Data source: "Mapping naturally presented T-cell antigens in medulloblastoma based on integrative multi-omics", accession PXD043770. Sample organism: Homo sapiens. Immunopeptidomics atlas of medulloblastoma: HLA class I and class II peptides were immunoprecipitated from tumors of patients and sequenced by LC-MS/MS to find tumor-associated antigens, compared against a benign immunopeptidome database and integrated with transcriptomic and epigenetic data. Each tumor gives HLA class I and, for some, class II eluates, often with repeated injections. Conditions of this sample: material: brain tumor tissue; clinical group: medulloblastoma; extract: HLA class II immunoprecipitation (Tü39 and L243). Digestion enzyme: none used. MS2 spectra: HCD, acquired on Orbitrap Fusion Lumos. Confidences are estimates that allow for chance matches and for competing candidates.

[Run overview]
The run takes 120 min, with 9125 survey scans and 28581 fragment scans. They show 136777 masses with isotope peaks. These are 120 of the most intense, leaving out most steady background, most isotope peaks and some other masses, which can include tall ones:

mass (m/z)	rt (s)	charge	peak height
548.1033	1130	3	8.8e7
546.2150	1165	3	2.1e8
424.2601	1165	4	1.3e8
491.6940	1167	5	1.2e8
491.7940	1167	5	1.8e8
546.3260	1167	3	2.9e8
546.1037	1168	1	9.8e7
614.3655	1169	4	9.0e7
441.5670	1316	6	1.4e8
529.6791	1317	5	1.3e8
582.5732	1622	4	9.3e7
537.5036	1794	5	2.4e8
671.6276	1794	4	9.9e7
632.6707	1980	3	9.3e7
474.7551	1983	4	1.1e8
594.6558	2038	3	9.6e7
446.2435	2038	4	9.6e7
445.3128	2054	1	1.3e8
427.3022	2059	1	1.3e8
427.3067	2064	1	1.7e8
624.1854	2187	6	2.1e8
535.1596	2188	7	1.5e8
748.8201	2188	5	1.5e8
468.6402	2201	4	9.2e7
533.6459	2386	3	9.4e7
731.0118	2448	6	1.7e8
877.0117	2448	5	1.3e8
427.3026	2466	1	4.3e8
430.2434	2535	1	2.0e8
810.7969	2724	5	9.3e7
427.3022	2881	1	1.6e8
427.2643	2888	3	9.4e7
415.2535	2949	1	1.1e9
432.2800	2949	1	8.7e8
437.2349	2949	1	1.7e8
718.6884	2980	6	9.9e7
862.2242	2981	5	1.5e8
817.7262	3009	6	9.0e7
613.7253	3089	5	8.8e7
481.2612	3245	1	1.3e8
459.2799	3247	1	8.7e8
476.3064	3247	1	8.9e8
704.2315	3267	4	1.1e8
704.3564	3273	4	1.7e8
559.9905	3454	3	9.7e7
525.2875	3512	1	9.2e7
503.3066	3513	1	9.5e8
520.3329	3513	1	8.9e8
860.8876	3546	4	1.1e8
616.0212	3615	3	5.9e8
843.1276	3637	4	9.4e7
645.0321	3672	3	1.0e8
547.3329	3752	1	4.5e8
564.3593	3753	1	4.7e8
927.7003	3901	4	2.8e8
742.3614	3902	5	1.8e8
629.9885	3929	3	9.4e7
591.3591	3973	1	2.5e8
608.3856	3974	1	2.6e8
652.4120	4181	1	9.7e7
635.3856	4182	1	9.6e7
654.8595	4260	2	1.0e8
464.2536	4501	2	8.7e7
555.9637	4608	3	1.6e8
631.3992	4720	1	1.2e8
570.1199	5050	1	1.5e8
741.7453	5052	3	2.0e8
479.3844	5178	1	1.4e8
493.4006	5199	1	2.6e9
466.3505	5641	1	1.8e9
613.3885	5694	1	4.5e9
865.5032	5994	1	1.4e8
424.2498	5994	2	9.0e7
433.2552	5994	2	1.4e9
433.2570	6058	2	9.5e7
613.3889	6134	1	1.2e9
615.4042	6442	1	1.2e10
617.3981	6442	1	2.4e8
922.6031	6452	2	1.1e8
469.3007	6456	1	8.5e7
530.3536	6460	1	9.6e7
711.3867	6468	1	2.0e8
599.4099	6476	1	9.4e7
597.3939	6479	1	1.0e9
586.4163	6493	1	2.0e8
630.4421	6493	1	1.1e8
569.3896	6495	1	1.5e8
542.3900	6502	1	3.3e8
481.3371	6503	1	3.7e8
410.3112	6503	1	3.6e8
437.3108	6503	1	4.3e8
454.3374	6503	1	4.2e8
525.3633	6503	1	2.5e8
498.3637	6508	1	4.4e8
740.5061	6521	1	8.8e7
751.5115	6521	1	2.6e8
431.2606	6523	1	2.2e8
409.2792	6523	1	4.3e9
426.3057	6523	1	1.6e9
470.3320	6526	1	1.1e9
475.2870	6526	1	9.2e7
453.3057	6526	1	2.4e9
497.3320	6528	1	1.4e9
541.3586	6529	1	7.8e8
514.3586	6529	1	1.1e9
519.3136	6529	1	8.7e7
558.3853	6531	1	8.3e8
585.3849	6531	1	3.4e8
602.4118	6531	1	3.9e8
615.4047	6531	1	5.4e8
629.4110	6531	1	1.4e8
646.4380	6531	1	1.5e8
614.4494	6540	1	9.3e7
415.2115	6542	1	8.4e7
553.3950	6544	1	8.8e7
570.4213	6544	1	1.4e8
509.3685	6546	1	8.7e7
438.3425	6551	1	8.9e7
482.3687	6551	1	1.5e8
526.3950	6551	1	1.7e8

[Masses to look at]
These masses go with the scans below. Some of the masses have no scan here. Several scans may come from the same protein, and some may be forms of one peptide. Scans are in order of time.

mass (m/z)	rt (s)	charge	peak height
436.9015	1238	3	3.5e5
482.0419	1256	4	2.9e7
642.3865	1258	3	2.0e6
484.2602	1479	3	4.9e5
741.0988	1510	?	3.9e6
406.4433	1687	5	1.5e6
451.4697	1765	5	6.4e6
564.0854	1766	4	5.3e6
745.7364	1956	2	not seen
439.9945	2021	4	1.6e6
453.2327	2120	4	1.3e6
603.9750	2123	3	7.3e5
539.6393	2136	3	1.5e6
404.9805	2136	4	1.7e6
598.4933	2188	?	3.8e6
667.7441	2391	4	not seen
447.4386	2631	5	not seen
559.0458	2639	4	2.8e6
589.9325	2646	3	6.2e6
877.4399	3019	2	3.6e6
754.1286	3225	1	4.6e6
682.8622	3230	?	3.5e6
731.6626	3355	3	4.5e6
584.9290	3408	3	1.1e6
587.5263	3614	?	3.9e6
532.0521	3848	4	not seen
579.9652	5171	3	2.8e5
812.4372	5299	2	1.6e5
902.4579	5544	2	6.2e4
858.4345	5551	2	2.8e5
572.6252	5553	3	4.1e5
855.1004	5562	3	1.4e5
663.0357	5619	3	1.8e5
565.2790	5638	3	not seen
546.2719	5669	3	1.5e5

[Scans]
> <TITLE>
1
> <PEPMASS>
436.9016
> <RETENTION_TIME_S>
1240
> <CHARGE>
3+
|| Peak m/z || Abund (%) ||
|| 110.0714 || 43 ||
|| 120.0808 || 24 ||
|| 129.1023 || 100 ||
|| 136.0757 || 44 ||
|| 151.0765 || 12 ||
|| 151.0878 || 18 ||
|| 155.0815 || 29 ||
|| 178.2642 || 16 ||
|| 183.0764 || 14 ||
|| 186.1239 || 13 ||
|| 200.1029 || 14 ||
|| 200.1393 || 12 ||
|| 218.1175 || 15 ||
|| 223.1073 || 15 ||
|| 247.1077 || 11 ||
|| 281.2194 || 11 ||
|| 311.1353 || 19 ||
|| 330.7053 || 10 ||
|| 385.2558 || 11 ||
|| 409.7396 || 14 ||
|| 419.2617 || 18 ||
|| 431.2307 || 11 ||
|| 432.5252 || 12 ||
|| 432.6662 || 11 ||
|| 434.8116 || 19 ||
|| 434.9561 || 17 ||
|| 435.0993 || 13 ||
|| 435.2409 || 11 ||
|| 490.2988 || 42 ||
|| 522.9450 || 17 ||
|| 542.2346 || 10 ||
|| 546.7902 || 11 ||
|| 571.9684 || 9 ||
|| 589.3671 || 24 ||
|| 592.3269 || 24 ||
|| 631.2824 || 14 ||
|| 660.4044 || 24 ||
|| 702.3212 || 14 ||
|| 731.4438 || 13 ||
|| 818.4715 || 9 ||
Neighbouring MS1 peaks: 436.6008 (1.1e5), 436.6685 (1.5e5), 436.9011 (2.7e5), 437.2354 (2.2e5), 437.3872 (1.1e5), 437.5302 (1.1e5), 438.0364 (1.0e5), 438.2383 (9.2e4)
Peak identities:
y4 419.26
y5 +A 490.30
y6 +V 589.37
y7 +A 660.40
y7²⁺ 330.71
y8 +A 731.44
y9 +S 818.47
y9²⁺ 409.74
b2 +QA 200.10
y11-NH3²⁺ 546.79
b2-NH3 183.08
b3-NH3 311.14
b6-H2O 631.28
b7-H2O 702.32
precursor-NH3³⁺ 431.23
internal AKGK 385.26
imm(Y) 136.08
First choice: QAQYSAAVAKGKS
Assignment confidence: 99%
Runners-up: none

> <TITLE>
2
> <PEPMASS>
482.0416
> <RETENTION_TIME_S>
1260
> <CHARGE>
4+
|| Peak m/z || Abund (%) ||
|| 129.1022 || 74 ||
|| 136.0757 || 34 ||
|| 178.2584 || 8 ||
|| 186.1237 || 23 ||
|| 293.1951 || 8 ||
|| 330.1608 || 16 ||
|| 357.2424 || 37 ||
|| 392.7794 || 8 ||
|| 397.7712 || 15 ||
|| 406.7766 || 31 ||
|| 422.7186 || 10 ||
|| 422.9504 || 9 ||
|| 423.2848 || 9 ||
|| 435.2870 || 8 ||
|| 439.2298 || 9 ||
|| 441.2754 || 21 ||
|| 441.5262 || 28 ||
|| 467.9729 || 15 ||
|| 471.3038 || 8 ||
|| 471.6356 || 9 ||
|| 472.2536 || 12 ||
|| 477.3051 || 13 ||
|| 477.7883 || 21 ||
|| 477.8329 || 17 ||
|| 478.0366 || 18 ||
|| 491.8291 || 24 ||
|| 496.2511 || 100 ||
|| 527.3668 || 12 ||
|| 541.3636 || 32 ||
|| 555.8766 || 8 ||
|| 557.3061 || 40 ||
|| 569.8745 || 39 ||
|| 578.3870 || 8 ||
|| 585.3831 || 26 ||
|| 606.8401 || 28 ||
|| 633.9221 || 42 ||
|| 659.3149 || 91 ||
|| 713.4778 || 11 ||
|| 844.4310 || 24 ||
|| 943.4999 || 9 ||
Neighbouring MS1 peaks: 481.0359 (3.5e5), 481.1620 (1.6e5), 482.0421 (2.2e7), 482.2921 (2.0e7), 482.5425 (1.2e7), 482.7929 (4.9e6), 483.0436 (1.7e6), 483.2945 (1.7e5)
Peak identities:
y3 +TRY 439.23
y4 +G 496.25
y5 +Y 659.31
y5²⁺ 330.16
y7 +GK 844.43
y7²⁺ 422.72
y8 +V 943.50
y8²⁺ 472.25
y10²⁺ +GI 557.31
y11²⁺ +V 606.84
b5 585.38
b5²⁺ 293.20
b6 +K 713.48
b6²⁺ 357.24
b7²⁺ +V 406.78
b8²⁺ +G 435.29
b9²⁺ +I 491.83
b10²⁺ +V 541.36
b11²⁺ +G 569.87
b12²⁺ +K 633.92
b12³⁺ 422.95
b13³⁺ +Y 477.31
b7-H2O²⁺ 397.77
precursor-NH3⁴⁺ 477.79
internal GK 186.12
imm(Y) 136.08
b12³⁺ iso1 423.28
precursor-NH3⁴⁺ iso1 478.04
First choice: AKRTKKVGIVGKYGTRY
Assignment confidence: 99%
Runners-up: none

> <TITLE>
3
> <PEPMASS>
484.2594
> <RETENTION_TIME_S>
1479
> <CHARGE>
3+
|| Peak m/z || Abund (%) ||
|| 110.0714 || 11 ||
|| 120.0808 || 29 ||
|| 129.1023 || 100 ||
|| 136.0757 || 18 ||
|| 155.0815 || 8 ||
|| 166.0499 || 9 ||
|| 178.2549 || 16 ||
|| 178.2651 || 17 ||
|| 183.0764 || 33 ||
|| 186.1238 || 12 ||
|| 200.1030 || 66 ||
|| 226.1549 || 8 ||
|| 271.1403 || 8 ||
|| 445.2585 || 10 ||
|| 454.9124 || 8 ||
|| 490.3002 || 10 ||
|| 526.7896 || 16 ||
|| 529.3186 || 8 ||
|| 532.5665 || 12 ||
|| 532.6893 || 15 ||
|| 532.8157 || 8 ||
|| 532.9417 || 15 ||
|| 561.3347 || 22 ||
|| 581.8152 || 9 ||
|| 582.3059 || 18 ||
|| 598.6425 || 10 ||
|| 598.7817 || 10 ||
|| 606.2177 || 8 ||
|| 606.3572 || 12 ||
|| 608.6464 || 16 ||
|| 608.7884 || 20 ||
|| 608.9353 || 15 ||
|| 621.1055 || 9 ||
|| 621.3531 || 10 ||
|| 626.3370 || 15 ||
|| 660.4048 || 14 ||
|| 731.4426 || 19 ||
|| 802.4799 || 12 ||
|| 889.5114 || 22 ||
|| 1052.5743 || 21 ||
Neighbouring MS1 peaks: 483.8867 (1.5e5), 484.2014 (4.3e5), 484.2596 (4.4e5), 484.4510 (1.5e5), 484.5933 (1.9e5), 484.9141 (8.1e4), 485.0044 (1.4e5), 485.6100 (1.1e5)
Against scan 1, the neutral mass is about 142.07 Da heavier. Moved by the same mass: that scan's y4 to 561.33 (y6 here), y6 to 731.44 (y8 here), y7 to 802.48 (y9 here).
Peak identities:
y5 490.30
y6 +A 561.33
y7 +V 660.40
y8 +A 731.44
y9 +A 802.48
y10 +S 889.51
y10²⁺ 445.26
y11 +Y 1052.57
y11²⁺ 526.79
y13²⁺ +AQ 626.34
b2 +AQ 200.10
b3 +A 271.14
y12-H2O²⁺ 581.82
y12-NH3²⁺ 582.31
b2-NH3 183.08
internal KG 186.12
imm(Y) 136.08
First choice: AQAQYSAAVAKGKSA
Assignment confidence: 99%
Runners-up: none

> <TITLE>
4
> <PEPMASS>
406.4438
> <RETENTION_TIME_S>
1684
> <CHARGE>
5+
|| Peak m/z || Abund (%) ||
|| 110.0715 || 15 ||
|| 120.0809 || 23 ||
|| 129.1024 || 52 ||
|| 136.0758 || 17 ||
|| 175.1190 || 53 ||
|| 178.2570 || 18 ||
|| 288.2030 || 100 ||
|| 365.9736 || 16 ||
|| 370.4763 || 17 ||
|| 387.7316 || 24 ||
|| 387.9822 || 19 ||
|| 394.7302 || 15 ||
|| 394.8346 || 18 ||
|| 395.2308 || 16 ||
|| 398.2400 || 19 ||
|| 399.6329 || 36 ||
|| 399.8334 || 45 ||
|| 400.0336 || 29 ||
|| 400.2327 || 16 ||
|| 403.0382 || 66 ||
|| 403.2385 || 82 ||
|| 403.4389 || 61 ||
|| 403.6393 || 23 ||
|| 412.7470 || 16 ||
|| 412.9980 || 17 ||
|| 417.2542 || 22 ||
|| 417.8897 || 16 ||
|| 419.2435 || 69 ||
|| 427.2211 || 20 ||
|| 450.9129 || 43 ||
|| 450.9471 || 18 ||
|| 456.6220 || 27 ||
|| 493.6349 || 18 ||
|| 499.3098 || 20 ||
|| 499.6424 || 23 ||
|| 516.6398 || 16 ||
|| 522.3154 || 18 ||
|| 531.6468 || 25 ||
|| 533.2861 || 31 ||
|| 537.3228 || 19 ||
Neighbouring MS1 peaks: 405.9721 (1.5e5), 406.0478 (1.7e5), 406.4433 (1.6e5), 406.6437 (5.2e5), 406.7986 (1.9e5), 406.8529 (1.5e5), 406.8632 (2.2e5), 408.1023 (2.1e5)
Peak identities:
y1 +R 175.12
y2 +I 288.20
y3 +M 419.24
y4 +N 533.29
b11³⁺ 456.62
b12³⁺ +Q 499.31
b13³⁺ +N 537.32
b6-NH3²⁺ 398.24
precursor-NH3⁵⁺ 403.04
imm(F) 120.08
precursor-NH3⁵⁺ iso1 403.24
precursor-NH3⁵⁺ iso2 403.44
precursor-NH3⁵⁺ iso3 403.64
b12³⁺ iso1 499.64
First choice: RRPRFVSLRAKQNMIR
Assignment confidence: 90%
Runners-up: none

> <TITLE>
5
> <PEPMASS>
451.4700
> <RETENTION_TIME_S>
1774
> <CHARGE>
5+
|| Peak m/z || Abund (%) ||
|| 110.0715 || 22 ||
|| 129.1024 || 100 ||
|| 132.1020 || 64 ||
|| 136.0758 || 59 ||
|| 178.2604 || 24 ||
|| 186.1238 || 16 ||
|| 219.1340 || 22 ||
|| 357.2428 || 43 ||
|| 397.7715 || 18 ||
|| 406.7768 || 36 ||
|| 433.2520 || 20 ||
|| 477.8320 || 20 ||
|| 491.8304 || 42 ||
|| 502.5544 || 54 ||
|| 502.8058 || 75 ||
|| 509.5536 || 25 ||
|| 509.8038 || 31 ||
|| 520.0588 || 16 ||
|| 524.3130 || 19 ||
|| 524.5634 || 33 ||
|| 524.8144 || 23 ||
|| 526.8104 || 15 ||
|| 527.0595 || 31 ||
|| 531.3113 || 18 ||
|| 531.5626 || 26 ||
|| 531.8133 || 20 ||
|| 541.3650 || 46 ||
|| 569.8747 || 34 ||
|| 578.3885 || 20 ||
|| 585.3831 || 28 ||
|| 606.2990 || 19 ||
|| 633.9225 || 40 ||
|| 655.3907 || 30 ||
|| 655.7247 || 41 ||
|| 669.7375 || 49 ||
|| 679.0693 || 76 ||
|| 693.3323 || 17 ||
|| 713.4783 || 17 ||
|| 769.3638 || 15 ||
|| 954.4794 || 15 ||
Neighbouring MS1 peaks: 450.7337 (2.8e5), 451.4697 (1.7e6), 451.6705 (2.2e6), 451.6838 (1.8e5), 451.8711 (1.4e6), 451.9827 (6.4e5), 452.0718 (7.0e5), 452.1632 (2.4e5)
Compared with scan 2, this peptide measures about 328.18 Da heavier. Recurring here: scan 2's b5, b6, b6²⁺, b7²⁺, b9²⁺, b10²⁺, b11²⁺ and b12²⁺.
Peak identities:
y1 +L 132.10
y2 +S 219.13
b5 585.38
b6 +K 713.48
b6²⁺ 357.24
b7²⁺ +V 406.78
b9²⁺ +GI 491.83
b10²⁺ +V 541.37
b11²⁺ +G 569.87
b12²⁺ +K 633.92
b18³⁺ 655.39
b19³⁺ +A 679.07
b7-H2O²⁺ 397.77
internal GK 186.12
imm(Y) 136.08
b18³⁺ iso1 655.72
First choice: AKRTKKVGIVGKYGTRYGASL
Assignment confidence: 99%
Runners-up: none

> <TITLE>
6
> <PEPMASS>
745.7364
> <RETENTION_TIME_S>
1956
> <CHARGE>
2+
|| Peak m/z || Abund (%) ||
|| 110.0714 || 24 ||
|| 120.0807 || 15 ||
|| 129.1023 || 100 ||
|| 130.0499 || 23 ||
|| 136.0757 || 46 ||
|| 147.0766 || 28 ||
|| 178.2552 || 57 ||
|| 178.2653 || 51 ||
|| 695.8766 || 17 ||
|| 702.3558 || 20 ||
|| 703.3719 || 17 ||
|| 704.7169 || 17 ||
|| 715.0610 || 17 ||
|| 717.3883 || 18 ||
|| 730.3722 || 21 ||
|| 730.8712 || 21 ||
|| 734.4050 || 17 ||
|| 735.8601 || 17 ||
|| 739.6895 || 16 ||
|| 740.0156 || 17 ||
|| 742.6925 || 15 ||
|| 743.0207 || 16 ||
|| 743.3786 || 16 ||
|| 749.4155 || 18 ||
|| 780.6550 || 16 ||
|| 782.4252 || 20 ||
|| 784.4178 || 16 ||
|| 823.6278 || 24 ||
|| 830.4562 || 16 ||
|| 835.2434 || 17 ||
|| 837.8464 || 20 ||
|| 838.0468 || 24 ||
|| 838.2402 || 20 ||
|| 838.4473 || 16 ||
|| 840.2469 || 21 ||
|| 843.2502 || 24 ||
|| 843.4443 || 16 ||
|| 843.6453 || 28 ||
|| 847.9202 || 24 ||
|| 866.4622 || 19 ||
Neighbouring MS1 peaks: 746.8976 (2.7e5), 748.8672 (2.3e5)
Peak identities: -
First choice: unidentified

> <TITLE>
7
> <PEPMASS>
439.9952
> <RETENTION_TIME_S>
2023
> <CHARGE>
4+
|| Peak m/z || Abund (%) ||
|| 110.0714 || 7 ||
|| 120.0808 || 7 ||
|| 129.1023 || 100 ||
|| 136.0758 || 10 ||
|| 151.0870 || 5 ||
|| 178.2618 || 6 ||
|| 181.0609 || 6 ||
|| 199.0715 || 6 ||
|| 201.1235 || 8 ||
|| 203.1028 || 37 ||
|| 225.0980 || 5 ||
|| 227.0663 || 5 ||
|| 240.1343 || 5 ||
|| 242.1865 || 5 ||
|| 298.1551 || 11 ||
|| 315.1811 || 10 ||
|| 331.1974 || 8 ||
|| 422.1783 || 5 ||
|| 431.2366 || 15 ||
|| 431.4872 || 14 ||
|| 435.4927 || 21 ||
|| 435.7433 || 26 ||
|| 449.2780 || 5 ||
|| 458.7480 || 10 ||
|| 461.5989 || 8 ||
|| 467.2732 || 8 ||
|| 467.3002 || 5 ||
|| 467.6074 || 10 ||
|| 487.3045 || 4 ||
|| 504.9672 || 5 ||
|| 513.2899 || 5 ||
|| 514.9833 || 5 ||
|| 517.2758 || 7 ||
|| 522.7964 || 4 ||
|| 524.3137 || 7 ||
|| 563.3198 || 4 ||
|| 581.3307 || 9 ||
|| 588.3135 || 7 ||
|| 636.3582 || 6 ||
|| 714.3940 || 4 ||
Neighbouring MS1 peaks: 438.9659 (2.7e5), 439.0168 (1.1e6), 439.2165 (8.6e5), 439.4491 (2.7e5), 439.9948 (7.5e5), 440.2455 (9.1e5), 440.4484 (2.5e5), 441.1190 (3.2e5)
Peak identities:
y2 +PS 203.10
y3 +K 331.20
y4 +W 517.28
y5 +A 588.31
y8²⁺ +AEK 458.75
y9²⁺ +K 522.80
y11²⁺ +LN 636.36
y12³⁺ +K 467.27
y13³⁺ +I 504.97
b2-H2O 227.07
b5-H2O 581.33
precursor-H2O⁴⁺ 435.49
precursor-NH3⁴⁺ 435.74
y12³⁺ iso1 467.61
First choice: EDIKLNKAEKAWKPS
Assignment confidence: 99%
Runners-up: none

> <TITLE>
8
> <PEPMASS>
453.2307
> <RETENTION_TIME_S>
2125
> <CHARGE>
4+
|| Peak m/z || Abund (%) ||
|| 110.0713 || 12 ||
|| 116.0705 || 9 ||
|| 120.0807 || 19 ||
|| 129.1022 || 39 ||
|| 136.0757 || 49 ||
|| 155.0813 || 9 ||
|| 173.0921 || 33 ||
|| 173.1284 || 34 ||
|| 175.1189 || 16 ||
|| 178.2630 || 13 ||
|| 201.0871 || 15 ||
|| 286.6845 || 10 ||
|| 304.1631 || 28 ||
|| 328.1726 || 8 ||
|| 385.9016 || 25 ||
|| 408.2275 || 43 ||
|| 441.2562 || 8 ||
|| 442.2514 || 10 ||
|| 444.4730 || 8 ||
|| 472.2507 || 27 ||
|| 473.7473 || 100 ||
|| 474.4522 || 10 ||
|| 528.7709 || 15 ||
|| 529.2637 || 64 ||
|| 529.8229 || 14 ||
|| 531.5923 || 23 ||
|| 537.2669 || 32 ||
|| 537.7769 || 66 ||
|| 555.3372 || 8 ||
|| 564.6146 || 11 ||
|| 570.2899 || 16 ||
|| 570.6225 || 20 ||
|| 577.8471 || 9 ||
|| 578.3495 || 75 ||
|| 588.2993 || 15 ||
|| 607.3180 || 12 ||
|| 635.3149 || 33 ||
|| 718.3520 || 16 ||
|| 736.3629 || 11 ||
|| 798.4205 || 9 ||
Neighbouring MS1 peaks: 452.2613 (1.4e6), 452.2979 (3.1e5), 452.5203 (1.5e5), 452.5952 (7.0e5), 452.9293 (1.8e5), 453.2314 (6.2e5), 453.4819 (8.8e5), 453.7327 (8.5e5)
Peak identities:
y1 +R 175.12
y4²⁺ +LQR 286.68
y6²⁺ +NE 408.23
y7²⁺ +M 473.75
y8²⁺ +Q 537.78
y9²⁺ +T 588.30
y12³⁺ +RDY 537.27
y13³⁺ +V 570.29
b4 472.25
b5 +Y 635.31
b6 +T 736.36
y3-NH3 442.25
y4-NH3 555.34
y6-NH3 798.42
y8-H2O²⁺ 528.77
y8-NH3²⁺ 529.26
b6-H2O 718.35
a2 173.13
a5 607.32
imm(Y) 136.08
y13³⁺ iso1 570.62
First choice: TVRDYTQMNELQRR
Assignment confidence: 99%
Runners-up: none

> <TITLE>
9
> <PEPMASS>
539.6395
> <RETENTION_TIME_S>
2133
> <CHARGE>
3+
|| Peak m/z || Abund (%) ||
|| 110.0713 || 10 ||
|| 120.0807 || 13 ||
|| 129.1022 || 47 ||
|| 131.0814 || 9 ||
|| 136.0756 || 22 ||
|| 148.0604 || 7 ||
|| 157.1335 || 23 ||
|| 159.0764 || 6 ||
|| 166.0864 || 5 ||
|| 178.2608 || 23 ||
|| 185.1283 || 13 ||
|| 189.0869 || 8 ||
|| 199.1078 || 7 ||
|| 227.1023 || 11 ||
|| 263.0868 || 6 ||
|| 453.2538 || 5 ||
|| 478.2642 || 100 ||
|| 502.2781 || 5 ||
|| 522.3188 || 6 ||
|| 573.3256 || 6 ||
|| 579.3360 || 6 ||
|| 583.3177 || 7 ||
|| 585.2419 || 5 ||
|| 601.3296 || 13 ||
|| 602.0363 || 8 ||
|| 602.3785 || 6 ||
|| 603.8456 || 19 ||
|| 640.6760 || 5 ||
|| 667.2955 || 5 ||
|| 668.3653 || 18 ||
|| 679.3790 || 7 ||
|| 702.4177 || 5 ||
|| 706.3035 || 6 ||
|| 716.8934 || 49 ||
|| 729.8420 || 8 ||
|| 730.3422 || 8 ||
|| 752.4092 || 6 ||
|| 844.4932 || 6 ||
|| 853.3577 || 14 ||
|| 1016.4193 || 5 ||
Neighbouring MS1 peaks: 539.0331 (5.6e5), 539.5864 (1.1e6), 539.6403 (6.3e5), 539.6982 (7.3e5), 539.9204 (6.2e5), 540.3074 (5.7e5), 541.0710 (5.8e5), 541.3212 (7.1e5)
Peak identities:
y7 702.42
y9 +AA 844.49
y11²⁺ +AK 522.32
y12²⁺ +Y 603.85
y13²⁺ +E 668.37
y14²⁺ +P 716.89
y14³⁺ 478.26
y15²⁺ +A 752.41
b2 +LA 185.13
a2 157.13
imm(Y) 136.08
First choice: LAPEYAKAAGKLKAEG
Assignment confidence: 90%
Runners-up: none
Probably co-isolated: GTGGKSIYGEKFEDE/3 at m/z 539.59, with y1 148.06, b2 159.08, y2 263.09, b7 601.33, y5 667.30, y7 853.36, y8 1016.42

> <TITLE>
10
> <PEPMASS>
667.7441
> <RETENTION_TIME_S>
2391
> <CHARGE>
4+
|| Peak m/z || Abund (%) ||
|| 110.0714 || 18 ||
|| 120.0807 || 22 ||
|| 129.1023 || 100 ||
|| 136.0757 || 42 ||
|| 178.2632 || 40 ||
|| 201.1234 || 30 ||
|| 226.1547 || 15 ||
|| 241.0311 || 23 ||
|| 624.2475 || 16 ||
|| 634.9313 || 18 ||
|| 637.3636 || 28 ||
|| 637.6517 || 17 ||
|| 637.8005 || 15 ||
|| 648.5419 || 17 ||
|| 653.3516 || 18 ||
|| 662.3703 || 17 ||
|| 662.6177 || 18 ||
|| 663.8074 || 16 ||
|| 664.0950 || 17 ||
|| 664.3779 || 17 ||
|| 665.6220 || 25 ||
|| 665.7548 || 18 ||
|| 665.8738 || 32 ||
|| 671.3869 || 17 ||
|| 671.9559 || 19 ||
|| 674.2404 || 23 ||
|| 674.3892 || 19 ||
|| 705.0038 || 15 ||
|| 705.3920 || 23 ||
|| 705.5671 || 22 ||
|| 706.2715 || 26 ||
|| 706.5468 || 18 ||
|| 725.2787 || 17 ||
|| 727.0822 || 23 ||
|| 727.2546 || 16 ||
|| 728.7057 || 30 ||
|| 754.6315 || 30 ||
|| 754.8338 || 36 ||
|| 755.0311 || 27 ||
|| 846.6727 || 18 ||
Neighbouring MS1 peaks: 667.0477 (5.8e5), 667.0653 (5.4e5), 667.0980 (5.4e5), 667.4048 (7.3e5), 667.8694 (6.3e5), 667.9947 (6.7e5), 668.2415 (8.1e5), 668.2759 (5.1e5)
Peak identities: -
First choice: no peptide assigned

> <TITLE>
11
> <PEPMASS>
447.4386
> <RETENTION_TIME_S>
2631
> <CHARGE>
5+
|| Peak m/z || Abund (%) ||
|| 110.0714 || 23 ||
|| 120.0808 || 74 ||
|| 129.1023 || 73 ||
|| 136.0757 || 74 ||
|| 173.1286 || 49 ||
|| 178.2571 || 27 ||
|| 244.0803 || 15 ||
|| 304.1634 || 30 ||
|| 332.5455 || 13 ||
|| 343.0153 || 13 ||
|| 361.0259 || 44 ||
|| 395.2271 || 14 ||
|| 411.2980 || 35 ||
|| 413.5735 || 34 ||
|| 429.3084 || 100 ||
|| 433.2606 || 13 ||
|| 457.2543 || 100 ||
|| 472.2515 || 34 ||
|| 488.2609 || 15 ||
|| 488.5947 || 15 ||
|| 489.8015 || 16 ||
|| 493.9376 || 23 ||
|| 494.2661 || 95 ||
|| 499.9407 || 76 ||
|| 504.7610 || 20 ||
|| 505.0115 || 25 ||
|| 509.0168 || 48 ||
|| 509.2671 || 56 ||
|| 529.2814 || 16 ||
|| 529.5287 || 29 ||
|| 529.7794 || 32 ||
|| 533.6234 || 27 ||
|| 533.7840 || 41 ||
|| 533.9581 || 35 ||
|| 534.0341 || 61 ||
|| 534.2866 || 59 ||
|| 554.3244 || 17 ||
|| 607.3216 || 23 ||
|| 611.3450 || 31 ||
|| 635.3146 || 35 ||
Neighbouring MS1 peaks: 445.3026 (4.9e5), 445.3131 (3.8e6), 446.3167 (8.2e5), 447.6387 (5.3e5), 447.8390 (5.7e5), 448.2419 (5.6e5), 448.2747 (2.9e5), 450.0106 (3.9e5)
Peak identities:
y8³⁺ 332.55
y10³⁺ +NE 413.57
y11³⁺ +M 457.25
y12³⁺ +Q 499.94
y13³⁺ +T 533.62
b4 472.25
b5 +Y 635.31
y7-NH3²⁺ 433.26
y8-NH3²⁺ 489.80
y9-NH3²⁺ 554.32
y10-NH3²⁺ 611.35
a2 173.13
a5 607.32
imm(Y) 136.08
y13³⁺ iso1 533.96
First choice: TVRDYTQMNELQRRLGPR
Assignment confidence: 90%
Runners-up: none

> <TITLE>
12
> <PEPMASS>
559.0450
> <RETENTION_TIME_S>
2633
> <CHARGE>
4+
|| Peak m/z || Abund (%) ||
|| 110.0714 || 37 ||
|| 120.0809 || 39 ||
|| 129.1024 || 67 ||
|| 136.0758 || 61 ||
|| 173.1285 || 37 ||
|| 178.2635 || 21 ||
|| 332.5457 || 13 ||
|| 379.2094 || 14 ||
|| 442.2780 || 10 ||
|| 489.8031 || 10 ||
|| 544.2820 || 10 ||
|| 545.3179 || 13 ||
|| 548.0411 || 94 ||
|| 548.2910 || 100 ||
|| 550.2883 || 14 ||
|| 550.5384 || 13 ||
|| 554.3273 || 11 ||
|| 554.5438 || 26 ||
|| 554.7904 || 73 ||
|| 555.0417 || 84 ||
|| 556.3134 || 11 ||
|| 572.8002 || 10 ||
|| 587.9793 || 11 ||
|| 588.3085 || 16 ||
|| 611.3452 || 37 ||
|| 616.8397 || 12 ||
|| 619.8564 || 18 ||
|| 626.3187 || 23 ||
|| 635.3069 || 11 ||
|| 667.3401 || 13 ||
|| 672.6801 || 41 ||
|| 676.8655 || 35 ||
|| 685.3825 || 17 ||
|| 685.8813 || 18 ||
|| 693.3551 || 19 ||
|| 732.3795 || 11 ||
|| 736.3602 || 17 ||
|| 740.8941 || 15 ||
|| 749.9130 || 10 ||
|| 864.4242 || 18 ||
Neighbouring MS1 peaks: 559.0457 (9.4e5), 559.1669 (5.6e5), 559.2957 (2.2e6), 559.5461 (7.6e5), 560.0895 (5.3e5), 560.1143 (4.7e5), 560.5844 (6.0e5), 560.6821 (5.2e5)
Relative to scan 8, the neutral mass is about 423.26 Da heavier. The peaks in common include scan 8's b5 and b6. Moved by the same mass, divided by the ion's charge: scan 8's y6²⁺ to 619.86 (y10²⁺ here), y7²⁺ to 685.38 (y11²⁺ here).
Peak identities:
y4 442.28
y8³⁺ 332.55
y10²⁺ +NE 619.86
y11²⁺ +M 685.38
y14³⁺ +YTQ 587.98
y15³⁺ +D 626.32
b5 635.31
b6 +T 736.36
b7 +Q 864.42
y8-NH3²⁺ 489.80
y9-NH3²⁺ 554.33
y10-NH3²⁺ 611.35
y11-NH3²⁺ 676.87
y12-NH3²⁺ 740.89
a2 173.13
precursor-H2O⁴⁺ 554.54
precursor-NH3⁴⁺ 554.79
imm(Y) 136.08
precursor-NH3⁴⁺ iso1 555.04
y14³⁺ iso1 588.31
y11²⁺ iso1 685.88
First choice: TVRDYTQMNELQRRLGPR
Assignment confidence: 90%
Runners-up: none

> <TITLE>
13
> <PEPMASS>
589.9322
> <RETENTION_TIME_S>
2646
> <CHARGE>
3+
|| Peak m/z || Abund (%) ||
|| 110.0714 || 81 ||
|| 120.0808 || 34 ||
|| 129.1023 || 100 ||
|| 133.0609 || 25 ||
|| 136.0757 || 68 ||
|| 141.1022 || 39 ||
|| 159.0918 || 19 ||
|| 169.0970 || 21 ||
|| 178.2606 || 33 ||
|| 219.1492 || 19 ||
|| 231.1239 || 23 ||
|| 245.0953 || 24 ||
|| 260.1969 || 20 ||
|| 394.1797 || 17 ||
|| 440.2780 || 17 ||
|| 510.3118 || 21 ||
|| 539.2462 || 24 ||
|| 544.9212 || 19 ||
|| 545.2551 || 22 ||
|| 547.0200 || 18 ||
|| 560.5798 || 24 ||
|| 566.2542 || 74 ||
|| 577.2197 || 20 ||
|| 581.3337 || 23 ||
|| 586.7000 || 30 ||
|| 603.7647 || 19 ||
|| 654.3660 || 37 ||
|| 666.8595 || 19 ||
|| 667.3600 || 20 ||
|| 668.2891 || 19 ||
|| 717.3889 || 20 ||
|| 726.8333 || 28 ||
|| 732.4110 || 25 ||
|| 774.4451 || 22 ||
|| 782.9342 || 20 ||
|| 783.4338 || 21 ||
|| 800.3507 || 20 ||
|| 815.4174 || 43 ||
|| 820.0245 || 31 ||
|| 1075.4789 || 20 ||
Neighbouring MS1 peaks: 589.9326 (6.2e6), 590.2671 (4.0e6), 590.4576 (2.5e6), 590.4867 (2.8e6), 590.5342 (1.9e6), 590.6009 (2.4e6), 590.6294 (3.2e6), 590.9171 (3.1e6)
Peak identities:
y1 +N 133.06
y4 +KYD 539.25
y5 +E 668.29
y9 1075.48
y10²⁺ +M 603.76
y12²⁺ +FV 726.83
y13²⁺ +M[Oxidation] 800.35
y14³⁺ +P 566.25
b2 +AP 169.10
a2 141.10
internal M[Oxidation]FV 394.18
imm(H) 110.07
imm(F) 120.08
imm(Y) 136.08
First choice: APM[Oxidation]FVMGVNHEKYDN
Assignment confidence: 98%
Runners-up: none

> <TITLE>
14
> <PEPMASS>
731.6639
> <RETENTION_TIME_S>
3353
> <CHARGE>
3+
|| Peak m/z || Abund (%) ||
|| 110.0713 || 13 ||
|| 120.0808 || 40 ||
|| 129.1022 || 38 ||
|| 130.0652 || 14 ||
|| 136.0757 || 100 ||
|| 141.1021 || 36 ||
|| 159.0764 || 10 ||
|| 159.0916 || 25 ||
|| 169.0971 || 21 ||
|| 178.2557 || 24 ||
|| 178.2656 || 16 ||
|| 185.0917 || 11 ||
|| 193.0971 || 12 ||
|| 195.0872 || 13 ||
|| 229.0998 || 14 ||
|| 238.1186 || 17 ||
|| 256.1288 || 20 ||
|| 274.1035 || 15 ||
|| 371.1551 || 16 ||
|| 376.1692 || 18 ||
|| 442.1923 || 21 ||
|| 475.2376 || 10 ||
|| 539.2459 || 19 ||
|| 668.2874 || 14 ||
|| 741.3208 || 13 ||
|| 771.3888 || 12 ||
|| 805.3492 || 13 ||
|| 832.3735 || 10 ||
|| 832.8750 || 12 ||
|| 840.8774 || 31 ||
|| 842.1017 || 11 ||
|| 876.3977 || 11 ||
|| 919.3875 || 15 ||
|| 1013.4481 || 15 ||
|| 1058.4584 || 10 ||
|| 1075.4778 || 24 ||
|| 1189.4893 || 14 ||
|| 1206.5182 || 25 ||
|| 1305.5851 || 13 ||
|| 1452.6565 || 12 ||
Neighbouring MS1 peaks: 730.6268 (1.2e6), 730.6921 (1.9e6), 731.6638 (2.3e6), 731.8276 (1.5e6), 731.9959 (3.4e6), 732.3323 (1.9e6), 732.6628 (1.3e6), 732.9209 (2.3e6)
Compared with scan 13, this peptide measures about 425.20 Da heavier. Shared peaks include that scan's b2, y4, y5 and y9.
Peak identities:
y4 539.25
y5 +E 668.29
y6 +H 805.35
y7 +N 919.39
y9 +GV 1075.48
y10 +M 1206.52
y11 +V 1305.59
y12 +F 1452.66
y14²⁺ +PM 840.88
y15²⁺ +A 876.40
b2 +AP 169.10
b3 +S 256.13
b5 +AD 442.19
b8 +APM 741.32
y9-NH3 1058.46
y10-NH3 1189.49
b3-H2O 238.12
a2 141.10
internal SA 159.08
internal PS 185.09
internal PM 229.10
internal SAD 274.10
internal PSAD 371.16
internal PMF 376.17
internal PMFV 475.24
imm(H) 110.07
imm(F) 120.08
imm(Y) 136.08
First choice: APSADAPMFVMGVNHEKYDN
Assignment confidence: 99%
Runners-up: none

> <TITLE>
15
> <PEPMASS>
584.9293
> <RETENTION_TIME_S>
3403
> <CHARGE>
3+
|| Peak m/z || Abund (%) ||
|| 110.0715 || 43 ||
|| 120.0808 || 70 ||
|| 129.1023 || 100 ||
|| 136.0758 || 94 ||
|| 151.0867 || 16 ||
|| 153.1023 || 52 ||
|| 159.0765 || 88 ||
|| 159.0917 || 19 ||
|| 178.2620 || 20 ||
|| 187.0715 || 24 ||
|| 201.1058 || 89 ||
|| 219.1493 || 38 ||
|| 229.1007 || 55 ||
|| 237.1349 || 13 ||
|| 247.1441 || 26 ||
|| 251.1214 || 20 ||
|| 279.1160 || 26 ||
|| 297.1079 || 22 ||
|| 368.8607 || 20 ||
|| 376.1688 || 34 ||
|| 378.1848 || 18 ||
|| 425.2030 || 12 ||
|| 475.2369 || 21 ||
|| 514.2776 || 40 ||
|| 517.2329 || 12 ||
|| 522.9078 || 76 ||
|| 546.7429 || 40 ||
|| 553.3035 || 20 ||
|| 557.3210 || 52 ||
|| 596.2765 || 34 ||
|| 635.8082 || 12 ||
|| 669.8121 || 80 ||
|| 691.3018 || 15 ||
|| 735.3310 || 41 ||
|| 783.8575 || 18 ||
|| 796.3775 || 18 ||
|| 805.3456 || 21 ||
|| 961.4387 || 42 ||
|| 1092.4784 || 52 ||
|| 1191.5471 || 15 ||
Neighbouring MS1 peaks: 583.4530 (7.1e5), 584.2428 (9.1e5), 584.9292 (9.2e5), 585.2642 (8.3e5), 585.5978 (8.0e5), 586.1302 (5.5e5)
Peak identities:
y2 +YD 297.11
y3 +K 425.20
y5 +HE 691.30
y6 +N 805.35
y8 +GV 961.44
y9 +M 1092.48
y9²⁺ 546.74
y10 +V 1191.55
y10²⁺ 596.28
y11²⁺ +F 669.81
y12²⁺ +M 735.33
y13²⁺ +P 783.86
y13³⁺ 522.91
b2 +DA 187.07
a2 159.08
internal PM-CO 201.11
internal FV-CO 219.15
internal PM 229.10
internal FV 247.14
internal MF-CO 251.12
internal MF 279.12
internal PMF 376.17
internal MFV 378.18
internal PMFV 475.24
imm(H) 110.07
imm(F) 120.08
imm(Y) 136.08
First choice: DAPMFVMGVNHEKYD
Assignment confidence: 99%
Runners-up: none

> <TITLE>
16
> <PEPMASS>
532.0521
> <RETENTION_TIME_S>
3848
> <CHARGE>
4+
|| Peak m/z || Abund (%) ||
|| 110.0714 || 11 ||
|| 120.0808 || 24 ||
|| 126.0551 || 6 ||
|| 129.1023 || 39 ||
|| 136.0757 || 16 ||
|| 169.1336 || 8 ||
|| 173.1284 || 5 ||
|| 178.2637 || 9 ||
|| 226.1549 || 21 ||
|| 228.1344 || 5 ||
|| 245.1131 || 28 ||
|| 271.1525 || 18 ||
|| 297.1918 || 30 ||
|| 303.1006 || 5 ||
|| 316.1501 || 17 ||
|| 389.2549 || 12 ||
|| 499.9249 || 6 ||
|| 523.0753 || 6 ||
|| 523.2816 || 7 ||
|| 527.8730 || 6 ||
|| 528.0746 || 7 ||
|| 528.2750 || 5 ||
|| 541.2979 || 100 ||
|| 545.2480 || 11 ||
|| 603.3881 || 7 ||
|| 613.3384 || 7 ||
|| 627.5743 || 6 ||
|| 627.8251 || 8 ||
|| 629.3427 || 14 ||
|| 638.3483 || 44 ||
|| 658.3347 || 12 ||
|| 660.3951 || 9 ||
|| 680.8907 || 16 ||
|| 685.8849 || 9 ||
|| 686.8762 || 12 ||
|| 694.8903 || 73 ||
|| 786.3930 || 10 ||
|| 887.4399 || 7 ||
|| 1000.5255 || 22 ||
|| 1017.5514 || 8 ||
Peak identities:
y2 +PE 245.11
y3 +A 316.15
y5 +PK 541.30
y5²⁺ 271.15
b4 545.25
b5 +L 658.33
b6 +Q 786.39
b7 +T 887.44
b8 +L 1000.53
b10²⁺ +KF 638.35
b11²⁺ +L 694.89
b10-H2O²⁺ 629.34
b11-H2O²⁺ 685.88
internal PK 226.15
internal PKA 297.19
internal LKF 389.25
imm(F) 120.08
First choice: ERQMLQTLKFLPVPKAPE
Assignment confidence: 99%
Runners-up: none

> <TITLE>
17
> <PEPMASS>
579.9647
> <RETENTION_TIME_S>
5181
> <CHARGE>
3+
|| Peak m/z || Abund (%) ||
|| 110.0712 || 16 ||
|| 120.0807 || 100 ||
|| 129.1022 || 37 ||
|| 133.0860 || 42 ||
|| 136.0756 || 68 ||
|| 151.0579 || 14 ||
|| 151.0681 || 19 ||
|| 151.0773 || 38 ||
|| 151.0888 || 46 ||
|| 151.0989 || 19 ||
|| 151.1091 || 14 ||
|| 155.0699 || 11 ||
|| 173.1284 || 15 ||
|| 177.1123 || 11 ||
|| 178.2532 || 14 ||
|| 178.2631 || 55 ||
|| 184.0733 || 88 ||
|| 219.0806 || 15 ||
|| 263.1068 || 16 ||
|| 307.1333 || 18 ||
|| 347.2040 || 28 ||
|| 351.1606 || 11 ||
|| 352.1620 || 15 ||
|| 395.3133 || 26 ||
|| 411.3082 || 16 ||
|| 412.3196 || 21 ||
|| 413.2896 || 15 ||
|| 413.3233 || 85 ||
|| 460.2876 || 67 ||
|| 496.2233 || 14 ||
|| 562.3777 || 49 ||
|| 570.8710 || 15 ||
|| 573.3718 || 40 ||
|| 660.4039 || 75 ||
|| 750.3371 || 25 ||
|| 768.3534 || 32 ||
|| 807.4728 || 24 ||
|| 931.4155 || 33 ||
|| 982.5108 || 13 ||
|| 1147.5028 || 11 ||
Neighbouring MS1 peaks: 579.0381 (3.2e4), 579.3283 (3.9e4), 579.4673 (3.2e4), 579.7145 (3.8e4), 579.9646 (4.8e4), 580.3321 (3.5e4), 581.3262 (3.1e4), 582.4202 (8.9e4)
Peak identities:
y3 +TRA 347.20
y4 +L 460.29
y5 +L 573.37
y6 +S 660.40
y7 +F 807.47
b3 +DVH 352.16
b7 768.35
b8 +Y 931.42
b7-H2O 750.34
b10-H2O 1147.50
imm(H) 110.07
imm(F) 120.08
imm(Y) 136.08
First choice: DVHSLSEYFSLLTRA
Assignment confidence: 99%
Runners-up: none

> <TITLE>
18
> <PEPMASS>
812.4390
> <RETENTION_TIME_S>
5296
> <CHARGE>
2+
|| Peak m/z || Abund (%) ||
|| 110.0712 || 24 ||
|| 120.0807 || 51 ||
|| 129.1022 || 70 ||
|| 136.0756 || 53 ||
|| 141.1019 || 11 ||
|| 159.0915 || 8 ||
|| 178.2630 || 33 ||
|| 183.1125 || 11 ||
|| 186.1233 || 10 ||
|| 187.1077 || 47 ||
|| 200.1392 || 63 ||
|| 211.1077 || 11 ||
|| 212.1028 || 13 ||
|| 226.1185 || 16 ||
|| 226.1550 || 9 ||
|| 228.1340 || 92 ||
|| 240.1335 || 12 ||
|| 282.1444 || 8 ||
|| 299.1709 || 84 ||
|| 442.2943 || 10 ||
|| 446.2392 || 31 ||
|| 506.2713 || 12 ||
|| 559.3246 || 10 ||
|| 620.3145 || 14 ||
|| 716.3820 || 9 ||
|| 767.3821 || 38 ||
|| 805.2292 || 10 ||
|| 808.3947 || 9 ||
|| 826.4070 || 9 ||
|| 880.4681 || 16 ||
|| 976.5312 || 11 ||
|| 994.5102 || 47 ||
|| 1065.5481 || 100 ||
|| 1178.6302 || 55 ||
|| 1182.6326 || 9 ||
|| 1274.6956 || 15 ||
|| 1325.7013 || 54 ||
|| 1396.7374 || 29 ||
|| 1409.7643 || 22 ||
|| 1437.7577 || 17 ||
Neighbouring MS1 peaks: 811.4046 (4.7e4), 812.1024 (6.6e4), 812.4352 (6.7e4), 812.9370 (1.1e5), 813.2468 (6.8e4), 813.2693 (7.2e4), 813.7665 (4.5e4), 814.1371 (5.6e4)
Peak identities:
y2 +PA 187.11
y4 +RY 506.27
y5 +N 620.31
y6 +F 767.38
y7 +L 880.47
y8 +N 994.51
y9 +A 1065.55
y10 +I 1178.63
y11 +F 1325.70
y12 +A 1396.74
b2 +NL 228.13
b3 +A 299.17
b4 +F 446.24
b5 +I 559.32
b11 1274.70
b12 +Y 1437.76
b2-NH3 211.11
b3-NH3 282.14
a2 200.14
a12 1409.76
imm(F) 120.08
imm(Y) 136.08
First choice: NLAFIANLFNRYPA
Assignment confidence: 99%
Runners-up: none

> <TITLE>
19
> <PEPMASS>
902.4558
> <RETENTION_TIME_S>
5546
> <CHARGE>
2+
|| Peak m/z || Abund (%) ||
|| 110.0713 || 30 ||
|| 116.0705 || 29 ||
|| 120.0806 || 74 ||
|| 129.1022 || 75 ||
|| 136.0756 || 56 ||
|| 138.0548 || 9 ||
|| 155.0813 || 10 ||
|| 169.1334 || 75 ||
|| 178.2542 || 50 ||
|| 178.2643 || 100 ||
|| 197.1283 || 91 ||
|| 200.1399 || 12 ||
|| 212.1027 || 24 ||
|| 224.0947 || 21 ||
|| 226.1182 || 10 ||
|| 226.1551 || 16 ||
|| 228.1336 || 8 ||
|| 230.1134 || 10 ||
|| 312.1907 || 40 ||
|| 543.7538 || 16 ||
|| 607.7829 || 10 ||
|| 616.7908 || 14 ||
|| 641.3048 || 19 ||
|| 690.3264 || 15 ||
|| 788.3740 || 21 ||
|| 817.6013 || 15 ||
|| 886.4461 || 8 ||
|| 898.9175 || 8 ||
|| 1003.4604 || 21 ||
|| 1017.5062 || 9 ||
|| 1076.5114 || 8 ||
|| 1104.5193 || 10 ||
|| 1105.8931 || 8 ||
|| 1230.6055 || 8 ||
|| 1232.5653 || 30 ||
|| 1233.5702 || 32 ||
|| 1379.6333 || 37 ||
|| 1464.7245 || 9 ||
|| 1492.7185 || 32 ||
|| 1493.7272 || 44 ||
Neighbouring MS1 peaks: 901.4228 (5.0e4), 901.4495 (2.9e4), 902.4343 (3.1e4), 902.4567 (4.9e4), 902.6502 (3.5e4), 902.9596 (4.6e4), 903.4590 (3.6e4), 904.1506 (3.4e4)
Peak identities:
y1 +P 116.07
y3 +PV 312.19
b6 641.30
b7 +F 788.37
b10 +GSA 1003.46
b11 +T 1104.52
b12 +Q 1232.57
b12²⁺ 616.79
b13 +F 1379.63
b13²⁺ 690.33
b14 +L 1492.72
y2-H2O 197.13
b11-H2O²⁺ 543.75
b12-H2O²⁺ 607.78
a11 1076.51
a14 1464.72
imm(H) 110.07
imm(F) 120.08
b12 iso1 1233.57
b14 iso1 1493.73
First choice: IDFGHAFGSATQFLPVP
Assignment confidence: 99%
Runners-up: none

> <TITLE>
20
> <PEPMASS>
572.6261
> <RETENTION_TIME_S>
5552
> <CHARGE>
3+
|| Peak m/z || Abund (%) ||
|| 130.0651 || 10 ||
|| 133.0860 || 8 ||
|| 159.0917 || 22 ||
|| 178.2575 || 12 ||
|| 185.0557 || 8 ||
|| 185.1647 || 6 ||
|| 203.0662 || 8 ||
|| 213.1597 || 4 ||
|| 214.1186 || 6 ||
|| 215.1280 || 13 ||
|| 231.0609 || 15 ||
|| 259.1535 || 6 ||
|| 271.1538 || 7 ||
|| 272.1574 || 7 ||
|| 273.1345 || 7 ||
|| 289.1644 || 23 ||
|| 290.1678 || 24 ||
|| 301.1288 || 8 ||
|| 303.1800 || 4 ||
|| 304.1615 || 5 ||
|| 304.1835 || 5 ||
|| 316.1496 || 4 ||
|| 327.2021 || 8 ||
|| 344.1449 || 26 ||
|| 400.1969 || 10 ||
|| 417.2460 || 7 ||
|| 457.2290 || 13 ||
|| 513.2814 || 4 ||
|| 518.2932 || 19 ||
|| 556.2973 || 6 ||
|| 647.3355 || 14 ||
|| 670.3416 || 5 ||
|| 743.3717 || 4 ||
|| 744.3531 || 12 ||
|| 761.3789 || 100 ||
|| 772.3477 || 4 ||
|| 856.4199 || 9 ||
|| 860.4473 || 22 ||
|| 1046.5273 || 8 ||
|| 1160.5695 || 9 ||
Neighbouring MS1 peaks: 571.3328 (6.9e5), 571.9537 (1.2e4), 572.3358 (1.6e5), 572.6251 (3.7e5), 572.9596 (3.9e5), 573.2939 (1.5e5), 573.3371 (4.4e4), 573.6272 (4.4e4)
Peak identities:
y2 +RE 304.16
y3 +L 417.25
y4 +T 518.29
y5 +E 647.34
y6 +N 761.38
y7 +V 860.45
y8 +W 1046.53
y9 +N 1160.57
b2 +DD 231.06
b3 +I 344.14
b4 +I 457.23
b5 +V 556.30
b6 +N 670.34
b7 +W 856.42
y6-H2O 743.37
y6-NH3 744.35
a2 203.07
a3 316.15
internal IV-CO 185.16
internal IV 213.16
internal VN 214.12
internal NW-CO 273.13
internal NW 301.13
internal IVN 327.20
internal VNW 400.20
internal IVNW 513.28
imm(W) 159.09
First choice: DDIIVNWVNETLRE
Assignment confidence: 99%
Runners-up: none

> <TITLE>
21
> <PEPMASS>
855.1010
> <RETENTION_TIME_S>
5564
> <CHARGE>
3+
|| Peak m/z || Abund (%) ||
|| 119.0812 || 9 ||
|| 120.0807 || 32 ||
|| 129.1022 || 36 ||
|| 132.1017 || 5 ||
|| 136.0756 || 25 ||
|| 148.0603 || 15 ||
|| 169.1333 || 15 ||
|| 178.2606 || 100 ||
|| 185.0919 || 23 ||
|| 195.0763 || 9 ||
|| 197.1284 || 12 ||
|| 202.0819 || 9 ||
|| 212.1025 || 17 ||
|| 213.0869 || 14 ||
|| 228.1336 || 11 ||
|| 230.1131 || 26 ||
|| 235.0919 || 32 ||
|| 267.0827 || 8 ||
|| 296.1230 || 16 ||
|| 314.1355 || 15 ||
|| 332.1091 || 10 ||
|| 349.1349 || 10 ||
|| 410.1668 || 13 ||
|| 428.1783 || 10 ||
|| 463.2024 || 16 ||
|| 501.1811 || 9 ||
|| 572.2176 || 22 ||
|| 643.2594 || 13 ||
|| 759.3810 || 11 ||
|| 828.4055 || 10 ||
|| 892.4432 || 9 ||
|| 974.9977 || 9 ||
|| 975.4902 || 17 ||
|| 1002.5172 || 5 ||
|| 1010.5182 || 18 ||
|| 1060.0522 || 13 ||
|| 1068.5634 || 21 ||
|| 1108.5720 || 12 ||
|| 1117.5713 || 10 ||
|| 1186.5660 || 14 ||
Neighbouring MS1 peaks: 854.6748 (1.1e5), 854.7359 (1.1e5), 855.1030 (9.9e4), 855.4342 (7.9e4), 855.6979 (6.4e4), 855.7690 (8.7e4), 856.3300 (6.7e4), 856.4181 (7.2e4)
Peak identities:
y1 +E 148.06
y2 +S 235.09
y3 +N 349.13
y18²⁺ 1068.56
b2 +DP 213.09
b3 +T 314.14
b4 +N 428.18
b7 +PFR 828.41
b10 +FPN 1186.57
y3-NH3 332.11
y18-NH3²⁺ 1060.05
b2-H2O 195.08
b3-H2O 296.12
b4-H2O 410.17
a2 185.09
imm(F) 120.08
First choice: DPTNPFRFPNIGVEKFLELNSE
Assignment confidence: 90%
Runners-up: none

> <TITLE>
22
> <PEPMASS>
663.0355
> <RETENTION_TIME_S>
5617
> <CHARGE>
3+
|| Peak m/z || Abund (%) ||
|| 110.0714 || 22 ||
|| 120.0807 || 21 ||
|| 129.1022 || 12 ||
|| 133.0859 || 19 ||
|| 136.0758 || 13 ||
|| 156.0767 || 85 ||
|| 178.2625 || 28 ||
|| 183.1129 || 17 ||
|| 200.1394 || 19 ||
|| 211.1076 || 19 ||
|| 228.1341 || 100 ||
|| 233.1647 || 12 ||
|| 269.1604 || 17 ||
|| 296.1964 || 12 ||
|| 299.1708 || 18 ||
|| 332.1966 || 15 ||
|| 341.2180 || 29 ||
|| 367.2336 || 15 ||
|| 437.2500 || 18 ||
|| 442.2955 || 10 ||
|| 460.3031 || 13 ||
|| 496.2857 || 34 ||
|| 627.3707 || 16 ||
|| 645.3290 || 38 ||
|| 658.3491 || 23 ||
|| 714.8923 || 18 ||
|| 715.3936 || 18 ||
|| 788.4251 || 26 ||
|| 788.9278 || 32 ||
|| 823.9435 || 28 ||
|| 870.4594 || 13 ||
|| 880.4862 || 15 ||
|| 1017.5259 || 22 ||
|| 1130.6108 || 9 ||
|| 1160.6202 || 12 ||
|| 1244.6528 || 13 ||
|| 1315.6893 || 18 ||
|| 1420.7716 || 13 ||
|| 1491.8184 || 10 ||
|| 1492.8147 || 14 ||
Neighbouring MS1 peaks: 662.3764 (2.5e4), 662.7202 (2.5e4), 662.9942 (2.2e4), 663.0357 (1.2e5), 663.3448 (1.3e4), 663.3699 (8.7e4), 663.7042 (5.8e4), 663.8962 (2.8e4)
Peak identities:
y1 +H 156.08
y2 +L 269.16
y4 +PA 437.25
y7 +NRY 870.46
y8 +F 1017.53
y9 +L 1130.61
y10 +N 1244.65
y11 +A 1315.69
y11²⁺ 658.35
y12²⁺ +I 714.89
y13²⁺ +F 788.43
y14²⁺ +A 823.94
y15²⁺ +L 880.49
b2 +LN 228.13
b3 +L 341.22
b2-NH3 211.11
a2 200.14
internal NLA 299.17
internal LAF 332.20
imm(H) 110.07
imm(F) 120.08
imm(Y) 136.08
y12²⁺ iso1 715.39
y13²⁺ iso1 788.93
First choice: LNLAFIANLFNRYPALH
Assignment confidence: 99%
Runners-up: none

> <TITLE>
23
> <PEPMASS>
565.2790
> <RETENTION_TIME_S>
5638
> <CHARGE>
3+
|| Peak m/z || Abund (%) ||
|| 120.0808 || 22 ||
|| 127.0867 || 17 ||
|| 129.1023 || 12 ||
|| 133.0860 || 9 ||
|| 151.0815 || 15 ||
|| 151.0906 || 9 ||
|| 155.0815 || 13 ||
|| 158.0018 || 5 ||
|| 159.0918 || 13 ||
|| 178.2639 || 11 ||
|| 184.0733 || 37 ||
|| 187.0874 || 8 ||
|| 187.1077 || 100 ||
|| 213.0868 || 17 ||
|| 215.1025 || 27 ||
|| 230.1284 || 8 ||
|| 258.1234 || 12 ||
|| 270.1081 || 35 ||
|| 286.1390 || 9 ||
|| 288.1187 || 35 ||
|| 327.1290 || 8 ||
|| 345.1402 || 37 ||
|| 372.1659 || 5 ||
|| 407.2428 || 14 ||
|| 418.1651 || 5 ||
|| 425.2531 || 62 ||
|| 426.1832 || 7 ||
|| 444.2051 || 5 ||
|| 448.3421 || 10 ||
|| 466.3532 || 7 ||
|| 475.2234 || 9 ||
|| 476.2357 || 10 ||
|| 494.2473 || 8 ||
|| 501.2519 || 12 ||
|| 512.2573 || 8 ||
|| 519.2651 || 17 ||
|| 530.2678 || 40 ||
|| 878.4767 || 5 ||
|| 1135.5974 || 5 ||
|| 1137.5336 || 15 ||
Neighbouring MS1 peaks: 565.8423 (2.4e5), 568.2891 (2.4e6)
Peak identities:
y3 +PDG 288.12
y4 +G 345.14
y5 +V 444.21
b2 +DV 215.10
b3 +A 286.14
b9 1137.53
y3-H2O 270.11
y4-H2O 327.13
a2 187.11
internal GP-CO 127.09
internal GP 155.08
internal PD 213.09
internal AW-CO 230.13
internal AW 258.12
internal AWN 372.17
imm(F) 120.08
imm(W) 159.09
First choice: DVAWNFEKFLVGPDG
Assignment confidence: 90%
Runners-up: none

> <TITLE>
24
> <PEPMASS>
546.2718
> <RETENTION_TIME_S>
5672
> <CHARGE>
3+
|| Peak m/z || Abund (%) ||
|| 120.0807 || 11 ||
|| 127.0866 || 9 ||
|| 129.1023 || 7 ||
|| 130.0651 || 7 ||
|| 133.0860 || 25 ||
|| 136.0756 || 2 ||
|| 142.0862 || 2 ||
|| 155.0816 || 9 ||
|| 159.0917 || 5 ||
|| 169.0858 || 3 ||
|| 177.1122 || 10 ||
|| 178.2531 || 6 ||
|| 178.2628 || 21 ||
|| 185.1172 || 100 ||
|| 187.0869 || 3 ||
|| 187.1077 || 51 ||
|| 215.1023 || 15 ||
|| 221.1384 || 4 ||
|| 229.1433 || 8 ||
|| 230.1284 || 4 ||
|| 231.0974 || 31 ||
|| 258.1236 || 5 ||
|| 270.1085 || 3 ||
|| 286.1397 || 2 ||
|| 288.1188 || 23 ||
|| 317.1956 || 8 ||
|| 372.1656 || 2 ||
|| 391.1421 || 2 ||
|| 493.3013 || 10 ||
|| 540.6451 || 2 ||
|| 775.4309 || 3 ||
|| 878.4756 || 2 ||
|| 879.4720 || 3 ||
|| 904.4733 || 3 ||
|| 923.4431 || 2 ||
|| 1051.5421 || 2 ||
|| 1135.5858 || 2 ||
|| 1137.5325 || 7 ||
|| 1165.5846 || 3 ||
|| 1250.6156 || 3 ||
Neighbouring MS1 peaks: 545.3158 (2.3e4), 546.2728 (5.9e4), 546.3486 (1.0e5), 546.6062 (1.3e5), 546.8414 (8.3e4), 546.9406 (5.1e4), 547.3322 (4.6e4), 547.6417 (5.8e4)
Relative to scan 23, this peptide measures about 57.02 Da lighter. Shared peaks include that scan's b2, b3 and b9. Moved by the same mass: scan 23's y3 to 231.10 (y2 here), y4 to 288.12 (y3 here).
Peak identities:
y2 +PD 231.10
y3 +G 288.12
y7 775.43
y8 +E 904.47
y9 +F 1051.54
y10 +N 1165.58
b2 +DV 215.10
b3 +A 286.14
b9 1137.53
b10 +L 1250.62
y3-H2O 270.11
a2 187.11
internal AWN 372.17
imm(F) 120.08
imm(W) 159.09
First choice: DVAWNFEKFLVGPD
Assignment confidence: 99%
Runners-up: none

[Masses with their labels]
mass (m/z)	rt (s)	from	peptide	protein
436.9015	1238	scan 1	QAQYSAAVAKGKS	ITIH4
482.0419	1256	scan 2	AKRTKKVGIVGKYGTRY	RPL37A
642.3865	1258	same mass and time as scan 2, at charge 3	AKRTKKVGIVGKYGTRY	RPL37A
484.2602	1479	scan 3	AQAQYSAAVAKGKSA	ITIH4
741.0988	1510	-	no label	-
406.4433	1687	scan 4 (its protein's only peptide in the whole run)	RRPRFVSLRAKQNMIR	MRPL57 (rests on one peptide)
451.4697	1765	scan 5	AKRTKKVGIVGKYGTRYGASL	RPL37A
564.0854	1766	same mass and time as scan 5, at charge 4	AKRTKKVGIVGKYGTRYGASL	RPL37A
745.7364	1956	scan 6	no label	-
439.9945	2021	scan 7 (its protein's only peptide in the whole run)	EDIKLNKAEKAWKPS	EIF4G1 (rests on one peptide)
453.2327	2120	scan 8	TVRDYTQMNELQRR	GPX1
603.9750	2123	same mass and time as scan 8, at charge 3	TVRDYTQMNELQRR	GPX1
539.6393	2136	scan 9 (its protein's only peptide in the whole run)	LAPEYAKAAGKLKAEG	P4HB (rests on one peptide)
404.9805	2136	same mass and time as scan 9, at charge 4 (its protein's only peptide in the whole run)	LAPEYAKAAGKLKAEG	P4HB (rests on one peptide)
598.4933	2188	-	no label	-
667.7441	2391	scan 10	no label	-
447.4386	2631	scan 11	TVRDYTQMNELQRRLGPR	GPX1
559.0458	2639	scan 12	TVRDYTQMNELQRRLGPR	GPX1
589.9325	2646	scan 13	APM[Oxidation]FVMGVNHEKYDN	GAPDH
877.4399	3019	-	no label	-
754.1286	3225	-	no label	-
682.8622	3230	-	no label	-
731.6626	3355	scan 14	APSADAPMFVMGVNHEKYDN	GAPDH
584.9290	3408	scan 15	DAPMFVMGVNHEKYD	GAPDH
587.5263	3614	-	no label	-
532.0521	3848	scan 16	ERQMLQTLKFLPVPKAPE	FSD1L
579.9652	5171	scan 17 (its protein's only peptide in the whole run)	DVHSLSEYFSLLTRA	LFNG (rests on one peptide)
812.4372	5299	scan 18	NLAFIANLFNRYPA	LCP1
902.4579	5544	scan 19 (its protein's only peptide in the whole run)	IDFGHAFGSATQFLPVP	PRKDC (rests on one peptide)
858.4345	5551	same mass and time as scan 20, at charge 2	DDIIVNWVNETLRE	LCP1
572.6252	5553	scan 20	DDIIVNWVNETLRE	LCP1
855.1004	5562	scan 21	DPTNPFRFPNIGVEKFLELNSE	ADAM10
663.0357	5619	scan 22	LNLAFIANLFNRYPALH	LCP1
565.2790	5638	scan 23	DVAWNFEKFLVGPDG	GPX1
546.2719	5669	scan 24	DVAWNFEKFLVGPD	GPX1

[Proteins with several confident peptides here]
- Scans 1 and 3: 2 peptides of Inter-alpha-trypsin inhibitor heavy chain H4 (ITIH4, Q14624). These scans cover residues 101-115 of its 930 residues.
- Scans 2 and 5: 2 peptides of Large ribosomal subunit protein eL43 (RPL37A, P61513). These scans cover residues 2-22 of its 92 residues.
- Scans 8, 11, 12, 23 and 24: 4 peptides of Glutathione peroxidase 1 (GPX1, P07203). These scans cover residues 52-69 and 159-173 of its 203 residues.
- Scans 13, 14 and 15: 3 peptides of Glyceraldehyde-3-phosphate dehydrogenase (GAPDH, P04406). These scans cover residues 123-142 of its 335 residues.
- Scans 18, 20 and 22: 3 peptides of Plastin-2 (LCP1, P13796). These scans cover residues 362-378 and 518-531 of its 627 residues.